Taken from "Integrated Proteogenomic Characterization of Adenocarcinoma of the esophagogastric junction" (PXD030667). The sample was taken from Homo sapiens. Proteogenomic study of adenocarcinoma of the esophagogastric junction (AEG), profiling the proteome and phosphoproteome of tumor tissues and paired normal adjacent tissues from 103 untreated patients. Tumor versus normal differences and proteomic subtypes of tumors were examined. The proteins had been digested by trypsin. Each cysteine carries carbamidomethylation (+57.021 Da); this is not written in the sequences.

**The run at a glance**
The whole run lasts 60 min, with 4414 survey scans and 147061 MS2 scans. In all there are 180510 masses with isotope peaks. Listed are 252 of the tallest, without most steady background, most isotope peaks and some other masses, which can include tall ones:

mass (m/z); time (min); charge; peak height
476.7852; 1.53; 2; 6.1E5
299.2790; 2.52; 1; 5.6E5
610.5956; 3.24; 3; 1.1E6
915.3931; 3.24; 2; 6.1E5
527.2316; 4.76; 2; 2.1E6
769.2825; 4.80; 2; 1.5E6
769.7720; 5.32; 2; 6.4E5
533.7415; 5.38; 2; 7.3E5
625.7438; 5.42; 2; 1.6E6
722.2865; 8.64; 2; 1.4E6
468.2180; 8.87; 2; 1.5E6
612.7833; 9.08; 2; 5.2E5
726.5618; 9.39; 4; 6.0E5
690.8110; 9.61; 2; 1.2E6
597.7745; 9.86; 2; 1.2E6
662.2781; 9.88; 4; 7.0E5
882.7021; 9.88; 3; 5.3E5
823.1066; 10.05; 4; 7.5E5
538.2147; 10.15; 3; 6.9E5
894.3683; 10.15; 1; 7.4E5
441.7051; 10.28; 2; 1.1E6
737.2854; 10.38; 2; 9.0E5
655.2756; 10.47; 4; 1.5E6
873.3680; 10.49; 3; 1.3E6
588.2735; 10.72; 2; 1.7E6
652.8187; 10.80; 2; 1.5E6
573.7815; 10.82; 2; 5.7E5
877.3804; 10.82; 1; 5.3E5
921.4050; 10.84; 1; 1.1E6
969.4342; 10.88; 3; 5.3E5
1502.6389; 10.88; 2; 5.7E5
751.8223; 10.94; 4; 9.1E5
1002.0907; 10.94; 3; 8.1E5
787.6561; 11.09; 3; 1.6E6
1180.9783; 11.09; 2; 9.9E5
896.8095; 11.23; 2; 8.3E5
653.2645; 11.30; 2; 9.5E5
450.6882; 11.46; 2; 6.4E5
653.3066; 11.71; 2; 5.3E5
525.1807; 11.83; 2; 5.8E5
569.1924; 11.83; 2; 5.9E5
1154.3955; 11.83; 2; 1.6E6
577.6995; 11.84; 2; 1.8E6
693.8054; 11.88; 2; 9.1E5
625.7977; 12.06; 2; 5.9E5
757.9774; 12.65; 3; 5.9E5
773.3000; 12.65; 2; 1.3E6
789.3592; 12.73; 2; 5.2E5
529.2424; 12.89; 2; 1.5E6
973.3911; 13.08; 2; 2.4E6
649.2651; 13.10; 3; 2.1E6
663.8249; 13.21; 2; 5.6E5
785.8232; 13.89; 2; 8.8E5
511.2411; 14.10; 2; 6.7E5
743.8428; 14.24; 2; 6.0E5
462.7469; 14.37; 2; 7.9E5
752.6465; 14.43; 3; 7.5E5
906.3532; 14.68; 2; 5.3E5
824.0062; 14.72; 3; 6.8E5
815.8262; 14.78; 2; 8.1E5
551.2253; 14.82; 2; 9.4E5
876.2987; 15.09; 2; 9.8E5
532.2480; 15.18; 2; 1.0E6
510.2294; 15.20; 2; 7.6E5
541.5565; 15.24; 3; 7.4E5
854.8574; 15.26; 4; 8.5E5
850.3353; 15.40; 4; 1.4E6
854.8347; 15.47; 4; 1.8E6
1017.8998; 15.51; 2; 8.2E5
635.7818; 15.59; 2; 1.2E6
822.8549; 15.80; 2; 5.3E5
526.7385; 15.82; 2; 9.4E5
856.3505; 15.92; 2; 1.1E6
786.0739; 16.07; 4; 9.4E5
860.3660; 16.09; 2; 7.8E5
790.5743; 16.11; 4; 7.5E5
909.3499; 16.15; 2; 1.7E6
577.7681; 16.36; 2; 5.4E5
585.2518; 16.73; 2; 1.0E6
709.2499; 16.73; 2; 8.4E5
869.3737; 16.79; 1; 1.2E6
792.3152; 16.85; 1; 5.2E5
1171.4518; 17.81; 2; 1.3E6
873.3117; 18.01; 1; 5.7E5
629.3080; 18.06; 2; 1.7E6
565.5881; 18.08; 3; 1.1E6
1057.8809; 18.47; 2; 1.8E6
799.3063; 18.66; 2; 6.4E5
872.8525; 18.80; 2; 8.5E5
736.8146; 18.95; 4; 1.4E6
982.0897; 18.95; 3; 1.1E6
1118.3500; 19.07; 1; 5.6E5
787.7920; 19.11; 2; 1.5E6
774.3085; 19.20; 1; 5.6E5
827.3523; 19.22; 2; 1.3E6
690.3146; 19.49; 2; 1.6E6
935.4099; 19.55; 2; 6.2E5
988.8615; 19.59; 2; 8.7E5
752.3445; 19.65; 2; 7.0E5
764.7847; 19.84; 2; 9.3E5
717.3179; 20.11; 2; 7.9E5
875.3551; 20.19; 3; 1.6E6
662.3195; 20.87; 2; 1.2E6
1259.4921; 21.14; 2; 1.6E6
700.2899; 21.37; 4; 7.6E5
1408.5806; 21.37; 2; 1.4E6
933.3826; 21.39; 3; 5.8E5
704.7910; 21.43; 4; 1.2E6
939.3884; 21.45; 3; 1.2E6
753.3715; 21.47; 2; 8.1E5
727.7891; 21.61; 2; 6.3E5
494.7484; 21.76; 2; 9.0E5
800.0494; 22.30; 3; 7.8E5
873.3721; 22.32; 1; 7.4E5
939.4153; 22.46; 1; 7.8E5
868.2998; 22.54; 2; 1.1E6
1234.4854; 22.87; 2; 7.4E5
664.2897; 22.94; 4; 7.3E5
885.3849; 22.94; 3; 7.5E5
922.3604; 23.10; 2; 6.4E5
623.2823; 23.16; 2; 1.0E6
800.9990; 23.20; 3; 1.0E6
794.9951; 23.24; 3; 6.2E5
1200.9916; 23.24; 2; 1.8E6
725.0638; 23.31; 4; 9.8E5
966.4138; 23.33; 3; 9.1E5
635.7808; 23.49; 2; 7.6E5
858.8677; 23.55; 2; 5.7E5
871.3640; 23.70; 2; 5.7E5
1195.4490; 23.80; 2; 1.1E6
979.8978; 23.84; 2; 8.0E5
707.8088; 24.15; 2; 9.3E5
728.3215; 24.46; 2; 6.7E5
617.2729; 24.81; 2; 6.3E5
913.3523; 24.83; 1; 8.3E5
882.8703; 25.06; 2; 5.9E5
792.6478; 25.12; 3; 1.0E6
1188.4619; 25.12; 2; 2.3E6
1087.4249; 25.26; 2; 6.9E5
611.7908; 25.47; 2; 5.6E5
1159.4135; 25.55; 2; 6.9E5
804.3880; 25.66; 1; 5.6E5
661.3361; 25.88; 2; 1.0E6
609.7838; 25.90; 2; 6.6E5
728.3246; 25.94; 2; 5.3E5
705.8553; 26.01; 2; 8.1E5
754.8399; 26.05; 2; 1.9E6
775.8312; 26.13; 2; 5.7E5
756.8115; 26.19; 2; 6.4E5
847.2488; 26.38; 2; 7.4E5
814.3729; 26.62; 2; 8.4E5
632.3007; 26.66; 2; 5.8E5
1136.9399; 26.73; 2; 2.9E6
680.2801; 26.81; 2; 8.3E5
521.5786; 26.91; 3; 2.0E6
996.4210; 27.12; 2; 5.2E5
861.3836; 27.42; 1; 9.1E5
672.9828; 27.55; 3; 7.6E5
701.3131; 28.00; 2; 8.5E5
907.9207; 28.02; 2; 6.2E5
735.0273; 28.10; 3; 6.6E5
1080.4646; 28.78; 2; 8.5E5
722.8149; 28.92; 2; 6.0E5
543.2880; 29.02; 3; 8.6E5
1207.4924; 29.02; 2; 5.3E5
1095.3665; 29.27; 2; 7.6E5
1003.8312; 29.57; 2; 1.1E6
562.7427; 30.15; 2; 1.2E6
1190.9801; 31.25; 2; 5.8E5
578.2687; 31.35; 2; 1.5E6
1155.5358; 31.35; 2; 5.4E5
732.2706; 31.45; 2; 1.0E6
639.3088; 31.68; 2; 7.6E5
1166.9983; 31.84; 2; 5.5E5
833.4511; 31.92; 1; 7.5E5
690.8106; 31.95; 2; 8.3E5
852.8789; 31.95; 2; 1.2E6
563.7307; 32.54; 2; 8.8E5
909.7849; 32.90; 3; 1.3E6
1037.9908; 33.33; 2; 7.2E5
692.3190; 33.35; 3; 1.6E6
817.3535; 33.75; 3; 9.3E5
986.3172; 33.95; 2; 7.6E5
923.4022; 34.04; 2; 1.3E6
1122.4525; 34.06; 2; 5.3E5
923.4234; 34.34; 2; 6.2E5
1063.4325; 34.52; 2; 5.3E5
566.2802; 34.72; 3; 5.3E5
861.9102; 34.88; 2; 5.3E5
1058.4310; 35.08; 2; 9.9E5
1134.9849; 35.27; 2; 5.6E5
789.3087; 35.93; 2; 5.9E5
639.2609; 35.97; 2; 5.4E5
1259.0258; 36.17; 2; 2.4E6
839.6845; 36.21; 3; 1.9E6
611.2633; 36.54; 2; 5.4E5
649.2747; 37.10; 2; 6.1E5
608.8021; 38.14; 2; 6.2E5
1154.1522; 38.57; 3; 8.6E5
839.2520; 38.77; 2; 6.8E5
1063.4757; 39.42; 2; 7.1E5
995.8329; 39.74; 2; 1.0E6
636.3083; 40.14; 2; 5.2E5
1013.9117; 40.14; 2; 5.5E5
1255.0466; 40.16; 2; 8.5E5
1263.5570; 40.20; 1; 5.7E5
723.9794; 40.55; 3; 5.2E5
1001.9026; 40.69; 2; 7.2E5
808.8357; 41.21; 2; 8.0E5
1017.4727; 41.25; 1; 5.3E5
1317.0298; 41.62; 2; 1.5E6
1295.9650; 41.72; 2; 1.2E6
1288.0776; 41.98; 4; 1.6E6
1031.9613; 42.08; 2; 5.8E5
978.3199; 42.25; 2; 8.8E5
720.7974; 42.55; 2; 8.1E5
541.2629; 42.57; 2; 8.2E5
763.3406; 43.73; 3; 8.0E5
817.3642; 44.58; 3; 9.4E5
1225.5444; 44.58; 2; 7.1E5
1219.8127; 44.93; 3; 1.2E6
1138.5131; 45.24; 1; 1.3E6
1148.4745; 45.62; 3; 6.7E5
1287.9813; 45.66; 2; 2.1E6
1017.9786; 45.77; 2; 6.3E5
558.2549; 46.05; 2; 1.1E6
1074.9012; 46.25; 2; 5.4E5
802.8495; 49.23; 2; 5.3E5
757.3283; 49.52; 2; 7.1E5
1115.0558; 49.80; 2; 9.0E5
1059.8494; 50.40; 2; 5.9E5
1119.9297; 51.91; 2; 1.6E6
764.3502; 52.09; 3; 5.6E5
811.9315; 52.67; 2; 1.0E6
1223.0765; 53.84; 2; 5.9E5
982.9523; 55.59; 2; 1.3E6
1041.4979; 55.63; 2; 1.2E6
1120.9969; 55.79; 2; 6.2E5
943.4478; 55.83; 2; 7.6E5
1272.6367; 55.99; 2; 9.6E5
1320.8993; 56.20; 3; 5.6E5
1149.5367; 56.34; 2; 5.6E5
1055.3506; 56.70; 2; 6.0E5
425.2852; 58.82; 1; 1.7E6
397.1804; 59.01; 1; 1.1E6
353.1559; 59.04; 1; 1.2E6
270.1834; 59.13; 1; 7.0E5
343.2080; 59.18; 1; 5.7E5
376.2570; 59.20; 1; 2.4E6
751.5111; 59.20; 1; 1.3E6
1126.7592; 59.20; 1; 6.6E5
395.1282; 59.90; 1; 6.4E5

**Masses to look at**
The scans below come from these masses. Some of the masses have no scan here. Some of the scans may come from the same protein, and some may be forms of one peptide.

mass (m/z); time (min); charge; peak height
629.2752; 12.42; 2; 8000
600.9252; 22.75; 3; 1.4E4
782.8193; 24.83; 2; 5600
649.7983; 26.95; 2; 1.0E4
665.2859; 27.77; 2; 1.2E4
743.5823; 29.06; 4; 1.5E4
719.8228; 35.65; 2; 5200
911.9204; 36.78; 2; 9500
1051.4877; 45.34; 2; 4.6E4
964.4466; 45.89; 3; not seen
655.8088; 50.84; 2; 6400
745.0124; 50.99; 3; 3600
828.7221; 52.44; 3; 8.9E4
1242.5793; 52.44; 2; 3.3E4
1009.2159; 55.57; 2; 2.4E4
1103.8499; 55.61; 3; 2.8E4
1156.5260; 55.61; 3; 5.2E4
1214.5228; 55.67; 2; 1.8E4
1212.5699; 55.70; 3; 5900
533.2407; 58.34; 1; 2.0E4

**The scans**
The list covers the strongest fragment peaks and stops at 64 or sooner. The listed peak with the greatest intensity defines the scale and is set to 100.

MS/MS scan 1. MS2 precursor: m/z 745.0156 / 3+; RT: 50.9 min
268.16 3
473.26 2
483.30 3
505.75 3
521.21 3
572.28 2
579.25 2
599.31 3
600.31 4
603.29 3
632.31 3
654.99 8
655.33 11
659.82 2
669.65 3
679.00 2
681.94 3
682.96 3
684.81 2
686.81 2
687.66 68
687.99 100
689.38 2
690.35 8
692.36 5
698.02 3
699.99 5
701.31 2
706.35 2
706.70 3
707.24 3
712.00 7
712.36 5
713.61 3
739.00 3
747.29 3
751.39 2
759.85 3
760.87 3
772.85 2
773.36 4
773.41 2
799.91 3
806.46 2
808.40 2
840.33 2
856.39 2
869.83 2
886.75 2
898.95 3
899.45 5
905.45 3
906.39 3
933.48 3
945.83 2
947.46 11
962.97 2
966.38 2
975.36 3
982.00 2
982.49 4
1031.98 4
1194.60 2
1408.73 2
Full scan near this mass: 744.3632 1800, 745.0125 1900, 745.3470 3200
Peptide candidates:
1. TAPS(ph)PTSRPPWAVDPAFAER - 65%
2. something else - 35%
Annotation: 572.28 [y10-H2O²⁺] | 687.66 [y18³⁺] | 687.99 [y18³⁺ isotope] | 690.35 [y6] | 712.36 [prec-H3PO4³⁺] | 799.91 [y14²⁺] | 856.39 [b16²⁺] | 898.95 [y16²⁺] | 899.45 [y16²⁺ isotope] | 933.48 [y17-H3PO4²⁺] | 982.00 [y18-H3PO4²⁺] | 982.49 [y18-H3PO4²⁺ isotope]

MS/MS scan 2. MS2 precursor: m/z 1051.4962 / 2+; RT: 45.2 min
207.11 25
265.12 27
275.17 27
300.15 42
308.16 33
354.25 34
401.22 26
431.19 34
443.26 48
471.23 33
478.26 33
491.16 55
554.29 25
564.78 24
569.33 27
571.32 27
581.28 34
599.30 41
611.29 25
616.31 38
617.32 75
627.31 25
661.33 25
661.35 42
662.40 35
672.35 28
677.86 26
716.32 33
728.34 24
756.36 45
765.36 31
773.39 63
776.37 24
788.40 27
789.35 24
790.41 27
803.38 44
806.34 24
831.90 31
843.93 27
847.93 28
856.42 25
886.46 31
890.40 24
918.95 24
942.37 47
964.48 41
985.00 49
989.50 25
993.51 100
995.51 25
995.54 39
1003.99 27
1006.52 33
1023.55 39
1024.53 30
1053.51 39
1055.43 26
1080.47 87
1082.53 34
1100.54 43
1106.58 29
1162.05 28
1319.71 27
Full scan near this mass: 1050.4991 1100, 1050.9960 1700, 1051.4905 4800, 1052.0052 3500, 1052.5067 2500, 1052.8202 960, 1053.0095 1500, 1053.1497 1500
Peptide candidates:
1. LGELT(ph)MQLHPVADSSPAGAK - 75%
2. LGELTMQLHPVADSS(ph)PAGAK - 10%
3. something else - 15%
The peaks do not settle the modification site.
Annotation (best match): 275.17 [y3] | 300.15 [b3] | 443.26 [y5] | 617.32 [y7] | 627.31 [b6-H3PO4] | 803.38 [y9]

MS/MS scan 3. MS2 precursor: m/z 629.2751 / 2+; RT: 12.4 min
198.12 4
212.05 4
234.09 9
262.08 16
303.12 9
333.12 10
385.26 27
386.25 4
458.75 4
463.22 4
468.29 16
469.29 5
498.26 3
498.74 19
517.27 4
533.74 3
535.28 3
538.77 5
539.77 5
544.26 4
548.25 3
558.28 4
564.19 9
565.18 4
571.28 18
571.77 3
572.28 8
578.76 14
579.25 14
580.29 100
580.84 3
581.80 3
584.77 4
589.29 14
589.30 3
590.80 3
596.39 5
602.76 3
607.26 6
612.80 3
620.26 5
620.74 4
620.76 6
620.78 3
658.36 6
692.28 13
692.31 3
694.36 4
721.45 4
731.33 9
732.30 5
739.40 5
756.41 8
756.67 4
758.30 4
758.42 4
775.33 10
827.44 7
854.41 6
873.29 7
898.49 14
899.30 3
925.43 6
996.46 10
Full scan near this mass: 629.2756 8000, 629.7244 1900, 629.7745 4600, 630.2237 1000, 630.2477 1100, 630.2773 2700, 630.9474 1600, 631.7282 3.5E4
Peptide candidates:
1. TCAACKT(ph)PIR - 99%
Annotation: 234.09 [a2] | 262.08 [b2] | 333.12 [b3] | 385.26 [y3] | 463.22 [y7²⁺] | 468.29 [y4-H3PO4] | 498.74 [y8²⁺] | 548.25 [y4-H2O] | 564.19 [b5] | 578.76 [y9²⁺] | 580.29 [prec-H3PO4²⁺] | 596.39 [y5-H3PO4] | 620.26 [prec-H2O²⁺] | 620.76 [prec-NH3²⁺] | 692.28 [b6] | 694.36 [y5] | 756.41 [y6-H3PO4] | 775.33 [b7-H3PO4] | 827.44 [y7-H3PO4] | 854.41 [y6] | 873.29 [b7] | 898.49 [y8-H3PO4] | 925.43 [y7] | 996.46 [y8]

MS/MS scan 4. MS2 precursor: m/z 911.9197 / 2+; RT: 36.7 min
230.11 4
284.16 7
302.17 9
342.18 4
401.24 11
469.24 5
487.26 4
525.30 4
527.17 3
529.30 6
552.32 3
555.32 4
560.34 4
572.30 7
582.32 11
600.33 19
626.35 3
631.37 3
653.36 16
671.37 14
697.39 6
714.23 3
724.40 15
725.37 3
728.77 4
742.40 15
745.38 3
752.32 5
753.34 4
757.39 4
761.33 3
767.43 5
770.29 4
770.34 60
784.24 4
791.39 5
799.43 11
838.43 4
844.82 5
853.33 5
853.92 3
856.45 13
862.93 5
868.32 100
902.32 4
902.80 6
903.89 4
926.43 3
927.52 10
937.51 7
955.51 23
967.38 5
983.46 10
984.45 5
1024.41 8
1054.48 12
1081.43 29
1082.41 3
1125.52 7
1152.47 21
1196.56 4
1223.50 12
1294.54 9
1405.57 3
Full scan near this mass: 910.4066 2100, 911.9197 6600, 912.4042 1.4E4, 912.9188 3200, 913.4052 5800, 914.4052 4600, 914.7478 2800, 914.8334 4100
Peptide candidates:
1. TSIVQAAAGGVPGGGS(ph)NN(deam)GK - 70%
2. TSIVQAAAGGVPGGGS(ph)N(deam)NGK - 20%
Annotation (best match): 284.16 [b3-H2O] | 302.17 [b3] | 342.18 [int(QAAA)] | 401.24 [b4] | 529.30 [b5] | 582.32 [b6-H2O] | 600.33 [b6] | 653.36 [b7-H2O] | 671.37 [b7] | 724.40 [b8-H2O] | 725.37 [b8-NH3] | 742.40 [b8] | 752.32 [y17-H2O²⁺] | 761.33 [y17²⁺] | 770.34 [y9-H3PO4] | 799.43 [b9] | 838.43 [b10-H2O] | 856.45 [b10] | 862.93 [prec-H3PO4²⁺] | 868.32 [y9] | 926.43 [y11-H3PO4] | 927.52 [a11] | 937.51 [b11-H2O] | 955.51 [b11] | 967.38 [y10] | 983.46 [y12-H3PO4] | 1024.41 [y11] | 1054.48 [y13-H3PO4] | 1081.43 [y12] | 1125.52 [y14-H3PO4] | 1152.47 [y13] | 1196.56 [y15-H3PO4] | 1223.50 [y14] | 1294.54 [y15] | 1405.57 [y16-NH3]

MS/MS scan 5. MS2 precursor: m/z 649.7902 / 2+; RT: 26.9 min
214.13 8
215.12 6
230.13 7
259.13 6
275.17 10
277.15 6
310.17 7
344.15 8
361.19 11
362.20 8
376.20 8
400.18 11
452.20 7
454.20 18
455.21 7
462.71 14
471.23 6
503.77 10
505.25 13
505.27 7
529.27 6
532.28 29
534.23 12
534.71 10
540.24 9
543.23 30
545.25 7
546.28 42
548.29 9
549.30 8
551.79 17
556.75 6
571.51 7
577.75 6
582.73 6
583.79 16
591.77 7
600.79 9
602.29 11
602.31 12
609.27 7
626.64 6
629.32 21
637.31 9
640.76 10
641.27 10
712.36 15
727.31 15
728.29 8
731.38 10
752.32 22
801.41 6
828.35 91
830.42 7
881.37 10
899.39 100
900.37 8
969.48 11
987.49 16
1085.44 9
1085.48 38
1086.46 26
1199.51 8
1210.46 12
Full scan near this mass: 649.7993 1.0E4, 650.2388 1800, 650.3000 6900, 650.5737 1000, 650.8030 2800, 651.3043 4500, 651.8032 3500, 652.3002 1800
Peptide candidates:
1. VNWATT(ph)PSSQK - 98%
Annotation: 275.17 [y2] | 362.20 [y3] | 400.18 [int(PSSQ)] | 454.20 [b4-NH3] | 471.23 [b4] | 529.27 [y5-NH3] | 534.23 [y9-H2O²⁺] | 543.23 [y9²⁺] | 546.28 [y5] | 629.32 [y6-H3PO4] | 641.27 [prec-NH3²⁺] | 727.31 [y6] | 801.41 [y8-H3PO4] | 828.35 [y7] | 881.37 [y8-H2O] | 899.39 [y8] | 987.49 [y9-H3PO4] | 1085.48 [y9] | 1199.51 [y10]

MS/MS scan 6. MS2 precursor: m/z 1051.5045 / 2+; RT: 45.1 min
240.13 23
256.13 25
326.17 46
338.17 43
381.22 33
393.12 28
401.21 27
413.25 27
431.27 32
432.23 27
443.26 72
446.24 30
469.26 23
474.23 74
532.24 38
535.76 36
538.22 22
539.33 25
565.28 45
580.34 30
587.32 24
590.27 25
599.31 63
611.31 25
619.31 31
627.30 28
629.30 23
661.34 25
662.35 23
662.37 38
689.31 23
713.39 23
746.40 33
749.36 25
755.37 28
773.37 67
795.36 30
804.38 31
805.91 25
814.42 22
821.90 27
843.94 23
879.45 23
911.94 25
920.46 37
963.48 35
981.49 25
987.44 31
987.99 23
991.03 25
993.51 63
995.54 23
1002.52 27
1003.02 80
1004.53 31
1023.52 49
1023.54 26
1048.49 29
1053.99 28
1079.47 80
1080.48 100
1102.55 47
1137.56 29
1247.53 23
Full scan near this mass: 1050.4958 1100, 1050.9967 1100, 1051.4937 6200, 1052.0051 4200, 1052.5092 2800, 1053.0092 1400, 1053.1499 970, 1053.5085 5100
Peptide candidates:
1. LGELTMQLHPVADSS(ph)PAGAK - 50%
2. LGELTMQLHPVADS(ph)SPAGAK - 10%
3. GYEVHGIVRRSSSFNT(ph)GR - 5%
4. something else - 35%
Annotation (best match): 443.26 [y5] | 599.31 [y7-H3PO4] | 755.37 [b7-H2O] | 773.37 [b7] | 981.49 [y11-H3PO4] | 995.54 [a9] | 1002.52 [prec-H3PO4²⁺] | 1023.52 [b9] | 1079.47 [y11] | 1080.48 [y11 isotope]

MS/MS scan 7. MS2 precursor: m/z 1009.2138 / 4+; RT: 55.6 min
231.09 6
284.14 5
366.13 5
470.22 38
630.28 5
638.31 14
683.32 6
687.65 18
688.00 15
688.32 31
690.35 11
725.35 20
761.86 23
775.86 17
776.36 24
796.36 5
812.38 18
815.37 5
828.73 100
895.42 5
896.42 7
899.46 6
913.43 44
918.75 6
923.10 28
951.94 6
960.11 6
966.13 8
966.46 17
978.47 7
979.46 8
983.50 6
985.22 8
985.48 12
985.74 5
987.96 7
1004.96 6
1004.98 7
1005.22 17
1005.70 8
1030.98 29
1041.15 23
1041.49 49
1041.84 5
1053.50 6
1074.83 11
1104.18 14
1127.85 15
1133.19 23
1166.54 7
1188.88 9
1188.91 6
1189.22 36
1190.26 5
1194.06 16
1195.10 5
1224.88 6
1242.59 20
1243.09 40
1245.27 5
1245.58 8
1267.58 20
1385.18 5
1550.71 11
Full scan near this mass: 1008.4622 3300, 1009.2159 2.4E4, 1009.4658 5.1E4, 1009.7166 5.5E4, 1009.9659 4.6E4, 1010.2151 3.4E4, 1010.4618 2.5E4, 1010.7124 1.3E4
Peptide candidates:
1. TEAPAPASSTPQEPWPGPTAPS(ph)PTSRPPWAVDPAFAER - 75%
2. TEAPAPASSTPQEPWPGPTAPSPTS(ph)RPPWAVDPAFAER - 10%
3. something else - 15%
The peaks do not settle the modification site.
Annotation (best match): 231.09 [b2] | 284.14 [int(PW)] | 470.22 [b5] | 638.31 [b7] | 687.65 [y18³⁺] | 690.35 [y6] | 725.35 [b8] | 812.38 [b9] | 828.73 [y23³⁺] | 895.42 [b10-H2O] | 913.43 [b10] | 923.10 [y25³⁺] | 966.13 [y26³⁺] | 966.46 [y26³⁺ isotope] | 1004.96 [prec-NH3⁴⁺] | 1005.22 [prec-NH3⁴⁺ isotope] | 1030.98 [y18²⁺] | 1041.15 [y28³⁺] | 1041.49 [y28³⁺ isotope] | 1074.83 [y29³⁺] | 1188.88 [y33³⁺] | 1189.22 [y33³⁺ isotope] | 1194.06 [y22²⁺] | 1242.59 [y23²⁺] | 1243.09 [y23²⁺ isotope] | 1267.58 [b13] | 1550.71 [b15]

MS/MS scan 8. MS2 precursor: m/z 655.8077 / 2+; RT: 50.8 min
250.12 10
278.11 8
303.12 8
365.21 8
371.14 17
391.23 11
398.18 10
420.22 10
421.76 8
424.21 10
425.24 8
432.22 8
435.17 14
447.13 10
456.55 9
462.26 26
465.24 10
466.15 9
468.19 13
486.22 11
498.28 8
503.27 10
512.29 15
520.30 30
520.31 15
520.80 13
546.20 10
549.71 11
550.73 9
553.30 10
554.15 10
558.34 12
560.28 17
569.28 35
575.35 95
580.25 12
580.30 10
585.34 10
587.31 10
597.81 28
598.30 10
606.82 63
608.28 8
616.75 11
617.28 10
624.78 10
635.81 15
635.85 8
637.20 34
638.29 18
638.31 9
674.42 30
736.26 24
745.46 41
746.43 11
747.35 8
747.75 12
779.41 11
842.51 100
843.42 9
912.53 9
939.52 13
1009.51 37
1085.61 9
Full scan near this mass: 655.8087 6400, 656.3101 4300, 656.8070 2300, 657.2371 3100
Peptide candidates:
1. (ac)-MQS(ph)PAVLVTSR - 99%
Annotation: 371.14 [b3-H3PO4] | 421.76 [y8²⁺] | 435.17 [int(S(ph)PAV)] | 462.26 [y4] | 468.19 [b4-H3PO4] | 520.30 [y10-H3PO4²⁺] | 560.28 [y10-H2O²⁺] | 569.28 [y10²⁺] | 575.35 [y5] | 606.82 [prec-H3PO4²⁺] | 637.20 [b5] | 638.29 [b6-H3PO4] | 674.42 [y6] | 736.26 [b6] | 745.46 [y7] | 842.51 [y8] | 1009.51 [y9]

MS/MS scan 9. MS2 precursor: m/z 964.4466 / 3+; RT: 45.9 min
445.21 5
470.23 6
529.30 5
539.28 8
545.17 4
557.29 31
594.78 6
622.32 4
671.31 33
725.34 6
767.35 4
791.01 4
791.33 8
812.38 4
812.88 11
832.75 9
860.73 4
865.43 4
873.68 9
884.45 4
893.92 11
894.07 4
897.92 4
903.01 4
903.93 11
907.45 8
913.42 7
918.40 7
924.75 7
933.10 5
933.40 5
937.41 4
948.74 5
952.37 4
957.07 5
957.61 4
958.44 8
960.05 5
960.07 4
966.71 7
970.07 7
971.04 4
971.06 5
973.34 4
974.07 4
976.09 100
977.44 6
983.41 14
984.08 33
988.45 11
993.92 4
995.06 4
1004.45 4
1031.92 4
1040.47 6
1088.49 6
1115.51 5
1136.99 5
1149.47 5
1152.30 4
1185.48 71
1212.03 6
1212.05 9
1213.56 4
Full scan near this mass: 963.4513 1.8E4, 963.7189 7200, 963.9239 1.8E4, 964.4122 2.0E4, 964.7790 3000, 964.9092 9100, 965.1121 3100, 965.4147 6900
Peptide candidates:
1. TEAPAPASSTPQEPWPGPTAPS(ph)PTSRPP - 35%
2. TEAPAPASSTPQEPWPGPTAPSPTS(ph)RPP - 5%
3. something else - 60%
The peaks do not settle the modification site.
Annotation (best match): 470.23 [b5] | 539.28 [y5-H2O] | 557.29 [y5] | 622.32 [y13-H3PO4²⁺] | 671.31 [y13²⁺] | 725.34 [b8] | 812.38 [b9] | 812.88 [y15²⁺] | 913.42 [b10] | 918.40 [y8] | 958.44 [prec-H2O³⁺] | 1040.47 [y19²⁺]

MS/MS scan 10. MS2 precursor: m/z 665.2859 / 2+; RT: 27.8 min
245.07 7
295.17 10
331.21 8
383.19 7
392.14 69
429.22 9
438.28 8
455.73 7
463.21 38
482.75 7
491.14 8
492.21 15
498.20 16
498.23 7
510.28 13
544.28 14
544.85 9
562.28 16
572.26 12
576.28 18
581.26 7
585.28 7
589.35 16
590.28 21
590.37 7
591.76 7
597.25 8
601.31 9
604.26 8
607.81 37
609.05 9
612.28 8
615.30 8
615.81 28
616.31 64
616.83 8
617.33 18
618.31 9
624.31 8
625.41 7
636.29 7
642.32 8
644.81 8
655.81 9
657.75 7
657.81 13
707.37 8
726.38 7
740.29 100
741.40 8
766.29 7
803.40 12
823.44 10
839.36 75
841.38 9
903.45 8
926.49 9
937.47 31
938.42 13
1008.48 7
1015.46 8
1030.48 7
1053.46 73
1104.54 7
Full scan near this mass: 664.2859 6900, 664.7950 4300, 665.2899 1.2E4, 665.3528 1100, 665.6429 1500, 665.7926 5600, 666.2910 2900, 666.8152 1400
Peptide candidates:
1. FEDVVNQSS(ph)PK - 75%
2. FEDVVNQS(ph)SPK - 25%
The peaks do not settle the modification site.
Annotation (best match): 392.14 [b3] | 498.20 [y4] | 562.28 [a5] | 572.26 [b5-H2O] | 590.28 [b5] | 616.31 [prec-H3PO4²⁺] | 642.32 [y6-H3PO4] | 740.29 [y6] | 741.40 [y7-H3PO4] | 839.36 [y7] | 938.42 [y8] | 1053.46 [y9]

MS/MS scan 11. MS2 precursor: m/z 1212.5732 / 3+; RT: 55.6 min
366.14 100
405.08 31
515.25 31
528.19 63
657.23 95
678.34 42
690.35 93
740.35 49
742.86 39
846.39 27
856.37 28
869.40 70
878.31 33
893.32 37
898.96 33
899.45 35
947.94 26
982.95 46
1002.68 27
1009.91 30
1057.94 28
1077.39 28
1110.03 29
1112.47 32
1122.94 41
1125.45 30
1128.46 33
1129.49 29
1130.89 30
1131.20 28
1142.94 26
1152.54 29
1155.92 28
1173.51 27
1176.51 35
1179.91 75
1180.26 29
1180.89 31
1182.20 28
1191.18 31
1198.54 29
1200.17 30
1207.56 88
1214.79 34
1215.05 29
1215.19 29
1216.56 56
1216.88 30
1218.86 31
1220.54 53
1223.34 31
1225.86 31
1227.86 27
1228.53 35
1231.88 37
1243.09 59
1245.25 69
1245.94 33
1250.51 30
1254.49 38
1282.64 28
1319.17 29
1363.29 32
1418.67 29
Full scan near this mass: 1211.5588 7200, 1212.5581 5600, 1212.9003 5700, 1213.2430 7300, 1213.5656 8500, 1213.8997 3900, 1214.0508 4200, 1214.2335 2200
Peptide candidates:
1. APASSTPQEPWPGPTAPS(ph)PTSRPPWAVDPAFAER - 50%
2. APASSTPQEPWPGPT(ph)APSPTSRPPWAVDPAFAER - 5%
3. something else - 45%
The peaks do not settle the modification site.
Annotation (best match): 515.25 [b6] | 678.34 [y12²⁺] | 690.35 [y6] | 740.35 [b8] | 869.40 [b9] | 898.96 [y16²⁺] | 1152.54 [b11] | 1179.91 [prec-H3PO4³⁺]

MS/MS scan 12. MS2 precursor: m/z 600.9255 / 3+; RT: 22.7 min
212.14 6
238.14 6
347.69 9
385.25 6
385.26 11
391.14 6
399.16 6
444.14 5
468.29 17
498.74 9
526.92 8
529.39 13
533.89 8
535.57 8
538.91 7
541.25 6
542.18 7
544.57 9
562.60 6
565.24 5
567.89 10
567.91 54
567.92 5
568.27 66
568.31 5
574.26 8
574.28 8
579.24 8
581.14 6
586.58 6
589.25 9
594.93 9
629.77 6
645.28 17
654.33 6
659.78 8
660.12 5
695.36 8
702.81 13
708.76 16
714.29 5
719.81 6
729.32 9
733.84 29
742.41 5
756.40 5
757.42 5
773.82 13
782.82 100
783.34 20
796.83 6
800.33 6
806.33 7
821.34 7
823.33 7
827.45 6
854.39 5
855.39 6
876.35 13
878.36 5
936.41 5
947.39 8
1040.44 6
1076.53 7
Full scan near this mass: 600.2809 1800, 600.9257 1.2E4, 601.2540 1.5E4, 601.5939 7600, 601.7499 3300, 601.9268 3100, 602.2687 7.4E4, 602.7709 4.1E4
Relative to scan 3, this peptide measures about 543.22 Da heavier. Shared peaks include that scan's y3 and y8²⁺. Moved by the same mass: that scan's b3 to 876.35 (b7 here).
Peptide candidates:
1. VHCFTCAACKT(ph)PIR - 99%
Annotation: 347.69 [y5²⁺] | 385.26 [y3] | 468.29 [y4-H3PO4] | 498.74 [y8²⁺] | 567.91 [y13³⁺] | 568.27 [prec-H3PO4³⁺] | 594.93 [prec-H2O³⁺] | 645.28 [b5] | 659.78 [b11-H3PO4²⁺] | 702.81 [y11²⁺] | 708.76 [b11²⁺] | 733.84 [y12-H3PO4²⁺] | 756.40 [y6-H3PO4] | 773.82 [y12-H2O²⁺] | 782.82 [y12²⁺] | 827.45 [y7-H3PO4] | 854.39 [y6] | 876.35 [b7] | 947.39 [b8]

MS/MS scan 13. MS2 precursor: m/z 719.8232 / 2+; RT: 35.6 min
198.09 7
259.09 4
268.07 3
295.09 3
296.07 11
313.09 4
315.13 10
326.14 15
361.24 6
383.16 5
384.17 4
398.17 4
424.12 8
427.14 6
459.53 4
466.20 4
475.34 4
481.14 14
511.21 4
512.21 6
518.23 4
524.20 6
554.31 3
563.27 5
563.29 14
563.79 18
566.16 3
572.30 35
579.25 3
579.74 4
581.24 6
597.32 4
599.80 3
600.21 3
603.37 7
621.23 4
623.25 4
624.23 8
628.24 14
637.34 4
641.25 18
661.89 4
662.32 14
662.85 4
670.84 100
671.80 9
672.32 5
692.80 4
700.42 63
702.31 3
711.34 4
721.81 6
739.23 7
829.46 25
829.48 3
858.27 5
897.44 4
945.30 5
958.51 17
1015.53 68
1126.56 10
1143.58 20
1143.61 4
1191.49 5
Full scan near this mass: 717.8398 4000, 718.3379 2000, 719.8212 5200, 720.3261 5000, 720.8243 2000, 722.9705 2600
Peptide candidates:
1. S(ph)GAQGEEPELLTK - 99%
Annotation: 198.09 [b3-H3PO4] | 259.09 [int(EE)] | 268.07 [a3] | 296.07 [b3] | 315.13 [int(QGE)] | 326.14 [b4-H3PO4] | 361.24 [y3] | 383.16 [b5-H3PO4] | 424.12 [b4] | 481.14 [b5] | 512.21 [b6-H3PO4] | 554.31 [int(PELLT)] | 563.29 [y10-H2O²⁺] | 563.79 [y10-NH3²⁺] | 572.30 [y10²⁺] | 603.37 [y5] | 641.25 [b7-H3PO4] | 670.84 [prec-H3PO4²⁺] | 700.42 [y6] | 739.23 [b7] | 829.46 [y7] | 958.51 [y8] | 1015.53 [y9] | 1126.56 [y10-NH3] | 1143.58 [y10] | 1191.49 [b11]

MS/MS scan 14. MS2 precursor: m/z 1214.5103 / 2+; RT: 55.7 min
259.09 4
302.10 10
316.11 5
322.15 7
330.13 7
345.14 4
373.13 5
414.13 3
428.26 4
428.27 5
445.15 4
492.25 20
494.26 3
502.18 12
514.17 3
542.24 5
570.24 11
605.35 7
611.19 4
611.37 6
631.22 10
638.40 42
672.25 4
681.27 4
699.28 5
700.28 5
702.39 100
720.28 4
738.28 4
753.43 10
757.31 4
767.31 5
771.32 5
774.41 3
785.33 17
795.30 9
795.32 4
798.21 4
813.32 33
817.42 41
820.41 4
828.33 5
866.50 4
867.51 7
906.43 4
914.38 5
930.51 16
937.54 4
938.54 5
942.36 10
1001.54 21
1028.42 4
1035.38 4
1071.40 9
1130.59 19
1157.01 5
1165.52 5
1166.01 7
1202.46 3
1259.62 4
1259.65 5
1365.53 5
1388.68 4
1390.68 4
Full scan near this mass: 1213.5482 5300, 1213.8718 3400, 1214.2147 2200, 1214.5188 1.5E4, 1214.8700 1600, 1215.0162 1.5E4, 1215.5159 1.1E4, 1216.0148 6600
Peptide candidates:
1. GEDAEES(ph)LEEEEALDPLGIM(ox)R - 99%
Annotation: 302.10 [b3] | 316.11 [int(EDA)] | 322.15 [y2] | 373.13 [b4] | 428.26 [y4-CH4SO] | 492.25 [y4] | 502.18 [b5] | 605.35 [y5] | 631.22 [b6] | 638.40 [y6-CH4SO] | 702.39 [y6] | 798.21 [b7] | 813.32 [b8-H3PO4] | 817.42 [y7] | 866.50 [y8-CH4SO] | 930.51 [y8] | 937.54 [y9-CH4SO] | 942.36 [b9-H3PO4] | 1001.54 [y9] | 1071.40 [b10-H3PO4] | 1130.59 [y10] | 1165.52 [prec-H3PO4²⁺] | 1259.62 [y11] | 1388.68 [y12]

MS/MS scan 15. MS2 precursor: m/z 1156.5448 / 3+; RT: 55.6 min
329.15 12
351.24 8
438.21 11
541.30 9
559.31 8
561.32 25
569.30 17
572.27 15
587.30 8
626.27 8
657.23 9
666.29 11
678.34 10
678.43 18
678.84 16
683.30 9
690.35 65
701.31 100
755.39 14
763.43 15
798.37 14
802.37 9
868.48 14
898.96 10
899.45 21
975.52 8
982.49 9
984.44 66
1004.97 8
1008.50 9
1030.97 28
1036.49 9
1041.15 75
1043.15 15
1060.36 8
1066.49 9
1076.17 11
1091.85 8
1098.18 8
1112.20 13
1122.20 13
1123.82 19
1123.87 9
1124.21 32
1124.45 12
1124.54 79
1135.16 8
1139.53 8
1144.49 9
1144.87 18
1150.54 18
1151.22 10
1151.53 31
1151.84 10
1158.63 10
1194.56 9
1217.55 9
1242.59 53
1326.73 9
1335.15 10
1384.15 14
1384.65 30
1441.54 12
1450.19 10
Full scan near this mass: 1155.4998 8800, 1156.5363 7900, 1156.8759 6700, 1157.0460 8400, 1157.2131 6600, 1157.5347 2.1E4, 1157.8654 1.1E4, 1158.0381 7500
Peptide candidates:
1. ASSTPQEPWPGPTAPS(ph)PTSRPPWAVDPAFAER - 85%
2. something else - 15%
Annotation: 329.15 [b4-H2O] | 438.21 [int(PWPG)] | 572.27 [b6] | 678.34 [y12²⁺] | 678.84 [y12²⁺ isotope] | 683.30 [b7-H2O] | 690.35 [y6] | 701.31 [b7] | 798.37 [b8] | 898.96 [y16²⁺] | 899.45 [y16²⁺ isotope] | 984.44 [b9] | 1030.97 [y18²⁺] | 1066.49 [y19²⁺] | 1123.87 [prec-H3PO4³⁺] | 1150.54 [prec-H2O³⁺] | 1217.55 [b12-H2O] | 1242.59 [y23²⁺] | 1335.15 [y25-H3PO4²⁺] | 1384.15 [y25²⁺] | 1384.65 [y25²⁺ isotope]

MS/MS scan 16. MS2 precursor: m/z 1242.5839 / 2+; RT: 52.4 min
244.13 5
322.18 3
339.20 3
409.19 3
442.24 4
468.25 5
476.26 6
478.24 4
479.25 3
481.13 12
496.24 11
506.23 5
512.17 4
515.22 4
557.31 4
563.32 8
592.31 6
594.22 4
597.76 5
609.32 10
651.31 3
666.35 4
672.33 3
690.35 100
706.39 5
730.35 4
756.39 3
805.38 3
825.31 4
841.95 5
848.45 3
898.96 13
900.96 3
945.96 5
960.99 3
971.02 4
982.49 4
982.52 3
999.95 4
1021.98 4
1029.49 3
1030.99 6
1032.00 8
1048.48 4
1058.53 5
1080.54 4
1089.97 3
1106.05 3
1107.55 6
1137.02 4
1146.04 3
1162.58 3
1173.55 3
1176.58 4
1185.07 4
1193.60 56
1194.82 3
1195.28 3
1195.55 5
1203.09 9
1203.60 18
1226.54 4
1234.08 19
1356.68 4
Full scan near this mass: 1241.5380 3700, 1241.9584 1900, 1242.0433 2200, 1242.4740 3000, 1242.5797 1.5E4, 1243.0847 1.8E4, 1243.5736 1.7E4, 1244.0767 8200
Peptide candidates:
1. PGPTAPS(ph)PTSRPPWAVDPAFAER - 50%
2. something else - 50%
Annotation: 442.24 [int(PTSR)] | 690.35 [y6] | 756.39 [y13²⁺] | 805.38 [y7] | 898.96 [y16²⁺] | 1021.98 [y18-H2O²⁺] | 1030.99 [y18²⁺] | 1185.07 [y22-H2O²⁺] | 1193.60 [prec-H3PO4²⁺] | 1226.54 [b12] | 1234.08 [prec-NH3²⁺]

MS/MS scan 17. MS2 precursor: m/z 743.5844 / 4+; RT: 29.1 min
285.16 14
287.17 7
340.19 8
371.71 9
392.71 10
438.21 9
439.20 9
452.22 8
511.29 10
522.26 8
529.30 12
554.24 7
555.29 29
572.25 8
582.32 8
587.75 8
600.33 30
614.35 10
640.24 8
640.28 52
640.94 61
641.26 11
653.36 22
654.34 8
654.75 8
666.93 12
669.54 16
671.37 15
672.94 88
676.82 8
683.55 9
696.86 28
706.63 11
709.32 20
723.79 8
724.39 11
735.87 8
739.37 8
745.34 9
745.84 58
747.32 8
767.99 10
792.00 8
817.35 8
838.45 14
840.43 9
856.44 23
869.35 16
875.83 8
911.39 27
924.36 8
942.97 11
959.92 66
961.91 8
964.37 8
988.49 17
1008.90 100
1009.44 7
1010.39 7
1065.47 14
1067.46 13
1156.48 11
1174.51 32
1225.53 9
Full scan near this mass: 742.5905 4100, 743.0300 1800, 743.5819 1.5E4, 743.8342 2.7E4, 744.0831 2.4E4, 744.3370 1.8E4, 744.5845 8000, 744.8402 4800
Peptide candidates:
1. TSIVQAAAGGVPGGGS(ph)NN(deam)GKTPVCHQCHK isolated at M+1 - 55%
2. TSIVQAAAGGVPGGGS(ph)N(deam)NGKTPVCHQCHK isolated at M+1 - 10%
3. TSIVQAAAGGVPGGGSNNGKT(ph)PVCHQCHK isolated at M+2 - 10%
4. TSIVQAAAGGVPGGGS(ph)NNGKTPVCHQCHK isolated at M+2 - 10%
Annotation (best match): 511.29 [b5-H2O] | 529.30 [b5] | 572.25 [y4] | 582.32 [b6-H2O] | 600.33 [b6] | 653.36 [b7-H2O] | 654.34 [b7-NH3] | 671.37 [b7] | 709.32 [y5] | 724.39 [b8-H2O] | 838.45 [b10-H2O] | 856.44 [b10] | 869.35 [y6] | 1065.47 [y8]

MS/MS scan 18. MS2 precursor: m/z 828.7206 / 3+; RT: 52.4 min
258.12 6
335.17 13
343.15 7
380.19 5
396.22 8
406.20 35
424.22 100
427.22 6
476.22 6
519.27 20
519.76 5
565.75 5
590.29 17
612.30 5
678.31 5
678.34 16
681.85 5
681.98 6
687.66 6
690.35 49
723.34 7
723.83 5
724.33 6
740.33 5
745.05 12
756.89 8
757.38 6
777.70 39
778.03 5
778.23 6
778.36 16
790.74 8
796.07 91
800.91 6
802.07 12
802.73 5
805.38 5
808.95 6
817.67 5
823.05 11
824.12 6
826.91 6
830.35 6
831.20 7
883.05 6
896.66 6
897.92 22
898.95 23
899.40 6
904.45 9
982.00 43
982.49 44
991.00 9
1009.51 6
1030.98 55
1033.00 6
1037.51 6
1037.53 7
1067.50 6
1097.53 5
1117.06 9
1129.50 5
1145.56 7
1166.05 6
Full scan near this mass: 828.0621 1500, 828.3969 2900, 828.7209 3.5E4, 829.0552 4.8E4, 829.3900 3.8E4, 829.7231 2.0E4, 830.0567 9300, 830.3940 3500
Compared with scan 15, this peptide measures about 983.47 Da lighter. The peaks in common include that scan's y6, y12²⁺, y16²⁺ and y18²⁺.
Peptide candidates:
1. PGPTAPS(ph)PTSRPPWAVDPAFAER - 90%
Annotation: 258.12 [int(WA)] | 335.17 [b4-H2O] | 396.22 [a5] | 406.20 [b5-H2O] | 424.22 [b5] | 590.29 [b7-H3PO4] | 678.34 [y12²⁺] | 690.35 [y6] | 796.07 [prec-H3PO4³⁺] | 805.38 [y7] | 823.05 [prec-NH3³⁺] | 897.92 [b17²⁺] | 898.95 [y16²⁺] | 904.45 [y8] | 982.00 [y18-H3PO4²⁺] | 1030.98 [y18²⁺] | 1129.50 [b11]

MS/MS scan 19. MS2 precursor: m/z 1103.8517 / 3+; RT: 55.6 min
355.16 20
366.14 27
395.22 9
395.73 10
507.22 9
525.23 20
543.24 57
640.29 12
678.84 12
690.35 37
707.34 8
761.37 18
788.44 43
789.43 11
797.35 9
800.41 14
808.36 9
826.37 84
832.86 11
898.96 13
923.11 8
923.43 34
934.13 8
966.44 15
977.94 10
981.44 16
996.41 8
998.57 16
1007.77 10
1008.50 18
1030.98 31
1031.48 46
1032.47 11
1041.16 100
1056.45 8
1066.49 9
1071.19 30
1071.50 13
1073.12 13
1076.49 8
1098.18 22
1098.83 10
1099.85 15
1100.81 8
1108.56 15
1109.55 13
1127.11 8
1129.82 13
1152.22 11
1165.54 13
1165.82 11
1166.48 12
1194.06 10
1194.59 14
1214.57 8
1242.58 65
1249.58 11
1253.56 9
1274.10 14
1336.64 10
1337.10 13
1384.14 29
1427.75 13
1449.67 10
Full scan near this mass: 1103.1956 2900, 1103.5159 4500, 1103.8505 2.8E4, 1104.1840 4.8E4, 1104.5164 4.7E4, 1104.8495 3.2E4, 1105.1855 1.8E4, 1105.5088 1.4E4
Compared with scan 15, this peptide measures about 158.08 Da lighter. The peaks in common include that scan's y6, y16²⁺, y18²⁺, y19²⁺, y23²⁺ and y25²⁺. Shifted by that mass: that scan's b7 to 543.24 (b5 here), b8 to 640.29 (b6 here), b9 to 826.37 (b7 here).
Peptide candidates:
1. STPQEPWPGPTAPS(ph)PTSRPPWAVDPAFAER - 85%
2. something else - 15%
Annotation: 355.16 [int(PQE)] | 525.23 [b5-H2O] | 543.24 [b5] | 640.29 [b6] | 690.35 [y6] | 808.36 [b7-H2O] | 826.37 [b7] | 898.96 [y16²⁺] | 923.43 [b8] | 977.94 [b18²⁺] | 1030.98 [y18²⁺] | 1031.48 [y18²⁺ isotope] | 1041.16 [y28³⁺] | 1066.49 [y19²⁺] | 1071.19 [prec-H3PO4³⁺] | 1098.18 [prec-NH3³⁺] | 1165.54 [y21²⁺] | 1194.06 [y22²⁺] | 1242.58 [y23²⁺] | 1249.58 [b12] | 1384.14 [y25²⁺]

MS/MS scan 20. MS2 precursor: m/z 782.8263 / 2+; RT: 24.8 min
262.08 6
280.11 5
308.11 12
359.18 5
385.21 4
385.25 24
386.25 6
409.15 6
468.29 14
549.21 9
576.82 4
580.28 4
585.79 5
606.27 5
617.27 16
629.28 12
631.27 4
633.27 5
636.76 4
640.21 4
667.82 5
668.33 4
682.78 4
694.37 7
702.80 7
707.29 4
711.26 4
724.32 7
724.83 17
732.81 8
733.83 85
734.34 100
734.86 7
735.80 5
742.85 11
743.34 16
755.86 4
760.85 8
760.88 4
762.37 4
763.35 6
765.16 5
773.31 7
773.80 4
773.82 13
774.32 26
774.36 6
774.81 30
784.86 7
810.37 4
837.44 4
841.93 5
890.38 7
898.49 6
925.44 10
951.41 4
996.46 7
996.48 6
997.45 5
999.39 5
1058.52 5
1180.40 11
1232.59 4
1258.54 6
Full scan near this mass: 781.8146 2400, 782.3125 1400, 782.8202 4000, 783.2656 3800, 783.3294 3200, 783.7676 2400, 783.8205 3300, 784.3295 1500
Relative to scan 12, the neutral mass is about 236.12 Da lighter. The peaks in common include that scan's y3 and y11²⁺. Shifted by that mass: scan 12's b8 to 711.26 (b6 here).
Peptide candidates:
1. CFTCAACKT(ph)PIR - 99%
Annotation: 308.11 [b2] | 385.25 [y3] | 409.15 [b3] | 468.29 [y4-H3PO4] | 580.28 [y10-H3PO4²⁺] | 629.28 [y10²⁺] | 640.21 [b5] | 694.37 [y5] | 702.80 [y11²⁺] | 711.26 [b6] | 733.83 [prec-H3PO4²⁺] | 734.34 [prec-H3PO4²⁺ isotope] | 773.82 [prec-H2O²⁺] | 774.32 [prec-NH3²⁺] | 898.49 [y8-H3PO4] | 925.44 [y7] | 996.46 [y8] | 999.39 [b8] | 1058.52 [y9-H3PO4] | 1180.40 [b9]

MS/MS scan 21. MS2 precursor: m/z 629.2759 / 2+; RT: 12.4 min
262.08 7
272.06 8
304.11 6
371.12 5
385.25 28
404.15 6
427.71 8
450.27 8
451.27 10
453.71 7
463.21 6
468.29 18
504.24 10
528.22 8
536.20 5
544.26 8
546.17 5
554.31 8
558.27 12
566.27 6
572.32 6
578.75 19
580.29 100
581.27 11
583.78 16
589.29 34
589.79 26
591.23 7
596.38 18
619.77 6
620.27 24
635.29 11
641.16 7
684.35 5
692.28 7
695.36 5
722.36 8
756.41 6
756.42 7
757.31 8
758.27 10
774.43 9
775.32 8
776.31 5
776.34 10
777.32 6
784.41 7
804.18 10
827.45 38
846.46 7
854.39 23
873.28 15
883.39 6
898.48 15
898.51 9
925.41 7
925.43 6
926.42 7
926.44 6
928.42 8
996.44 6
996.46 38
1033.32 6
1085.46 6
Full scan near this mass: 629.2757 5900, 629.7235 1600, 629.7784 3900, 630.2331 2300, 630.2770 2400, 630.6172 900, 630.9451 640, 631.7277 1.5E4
Same precursor as scan 3 and at about the same time. Shared peaks include scan 3's b2, b6, b7, y3, y7, y7²⁺, y8 and y9²⁺.
Peptide candidates:
1. TCAACKT(ph)PIR - 99%
Annotation: 262.08 [b2] | 385.25 [y3] | 404.15 [b4] | 463.21 [y7²⁺] | 468.29 [y4-H3PO4] | 546.17 [b5-H2O] | 566.27 [y4] | 578.75 [y9²⁺] | 580.29 [prec-H3PO4²⁺] | 596.38 [y5-H3PO4] | 620.27 [prec-H2O²⁺] | 692.28 [b6] | 756.42 [y6-H3PO4] | 775.32 [b7-H3PO4] | 827.45 [y7-H3PO4] | 854.39 [y6] | 873.28 [b7] | 898.48 [y8-H3PO4] | 925.43 [y7] | 996.46 [y8]

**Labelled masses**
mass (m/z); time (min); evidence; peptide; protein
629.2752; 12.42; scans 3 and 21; TCAACKT(ph)PIR; PDLIM7
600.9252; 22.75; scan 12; VHCFTCAACKT(ph)PIR; PDLIM7
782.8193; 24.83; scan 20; CFTCAACKT(ph)PIR; PDLIM7
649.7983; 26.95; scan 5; VNWATT(ph)PSSQK; TIAL1 (or a close relative)
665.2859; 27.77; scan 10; FEDVVNQSS(ph)PK (site uncertain); TIAL1
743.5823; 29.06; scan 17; TSIVQAAAGGVPGGGS(ph)NN(deam)GKTPVCHQCHK isolated at M+1 (modification uncertain); PDLIM7
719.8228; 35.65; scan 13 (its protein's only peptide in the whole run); S(ph)GAQGEEPELLTK; GPR68 (rests on one peptide)
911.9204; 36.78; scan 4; TSIVQAAAGGVPGGGS(ph)NN(deam)GK (uncertain); PDLIM7
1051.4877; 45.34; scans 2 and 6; LGELT(ph)MQLHPVADSSPAGAK (site uncertain); BACC1
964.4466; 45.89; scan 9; TEAPAPASSTPQEPWPGPTAPS(ph)PTSRPP (only a guess); PDLIM7, if the peptide is right
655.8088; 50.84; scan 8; (ac)-MQS(ph)PAVLVTSR; HS1BP3
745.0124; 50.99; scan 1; TAPS(ph)PTSRPPWAVDPAFAER (uncertain); PDLIM7, if the peptide is right
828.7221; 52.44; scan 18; PGPTAPS(ph)PTSRPPWAVDPAFAER; PDLIM7
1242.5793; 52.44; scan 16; PGPTAPS(ph)PTSRPPWAVDPAFAER (only a guess); PDLIM7, if the peptide is right
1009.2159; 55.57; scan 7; TEAPAPASSTPQEPWPGPTAPS(ph)PTSRPPWAVDPAFAER (site uncertain); PDLIM7
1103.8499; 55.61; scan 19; STPQEPWPGPTAPS(ph)PTSRPPWAVDPAFAER; PDLIM7
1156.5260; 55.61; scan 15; ASSTPQEPWPGPTAPS(ph)PTSRPPWAVDPAFAER; PDLIM7
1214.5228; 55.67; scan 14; GEDAEES(ph)LEEEEALDPLGIM(ox)R; HS1BP3
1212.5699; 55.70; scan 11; APASSTPQEPWPGPTAPS(ph)PTSRPPWAVDPAFAER (uncertain); PDLIM7, if the peptide is right
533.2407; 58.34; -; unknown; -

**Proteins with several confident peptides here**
- Scans 3, 4, 7, 12, 15, 17, 18, 19, 20 and 21: 9 peptides of PDZ and LIM domain protein 7 (PDLIM7, Q9NR12). These scans cover residues 196-233, 259-287 and 362-375 of its 457 residues. Scans 1, 9, 11 and 16 may belong here too.
- Scans 5 and 10: 2 peptides of Nucleolysin TIAR (TIAL1, Q01085). These scans cover residues 80-90 and 193-203 of its 375 residues. 1 of the peptides could also come from a close relative.
- Scans 8 and 14: 2 peptides of HCLS1-binding protein 3 (HS1BP3, Q53T59). These scans cover residues 1-11 and 188-208 of its 392 residues.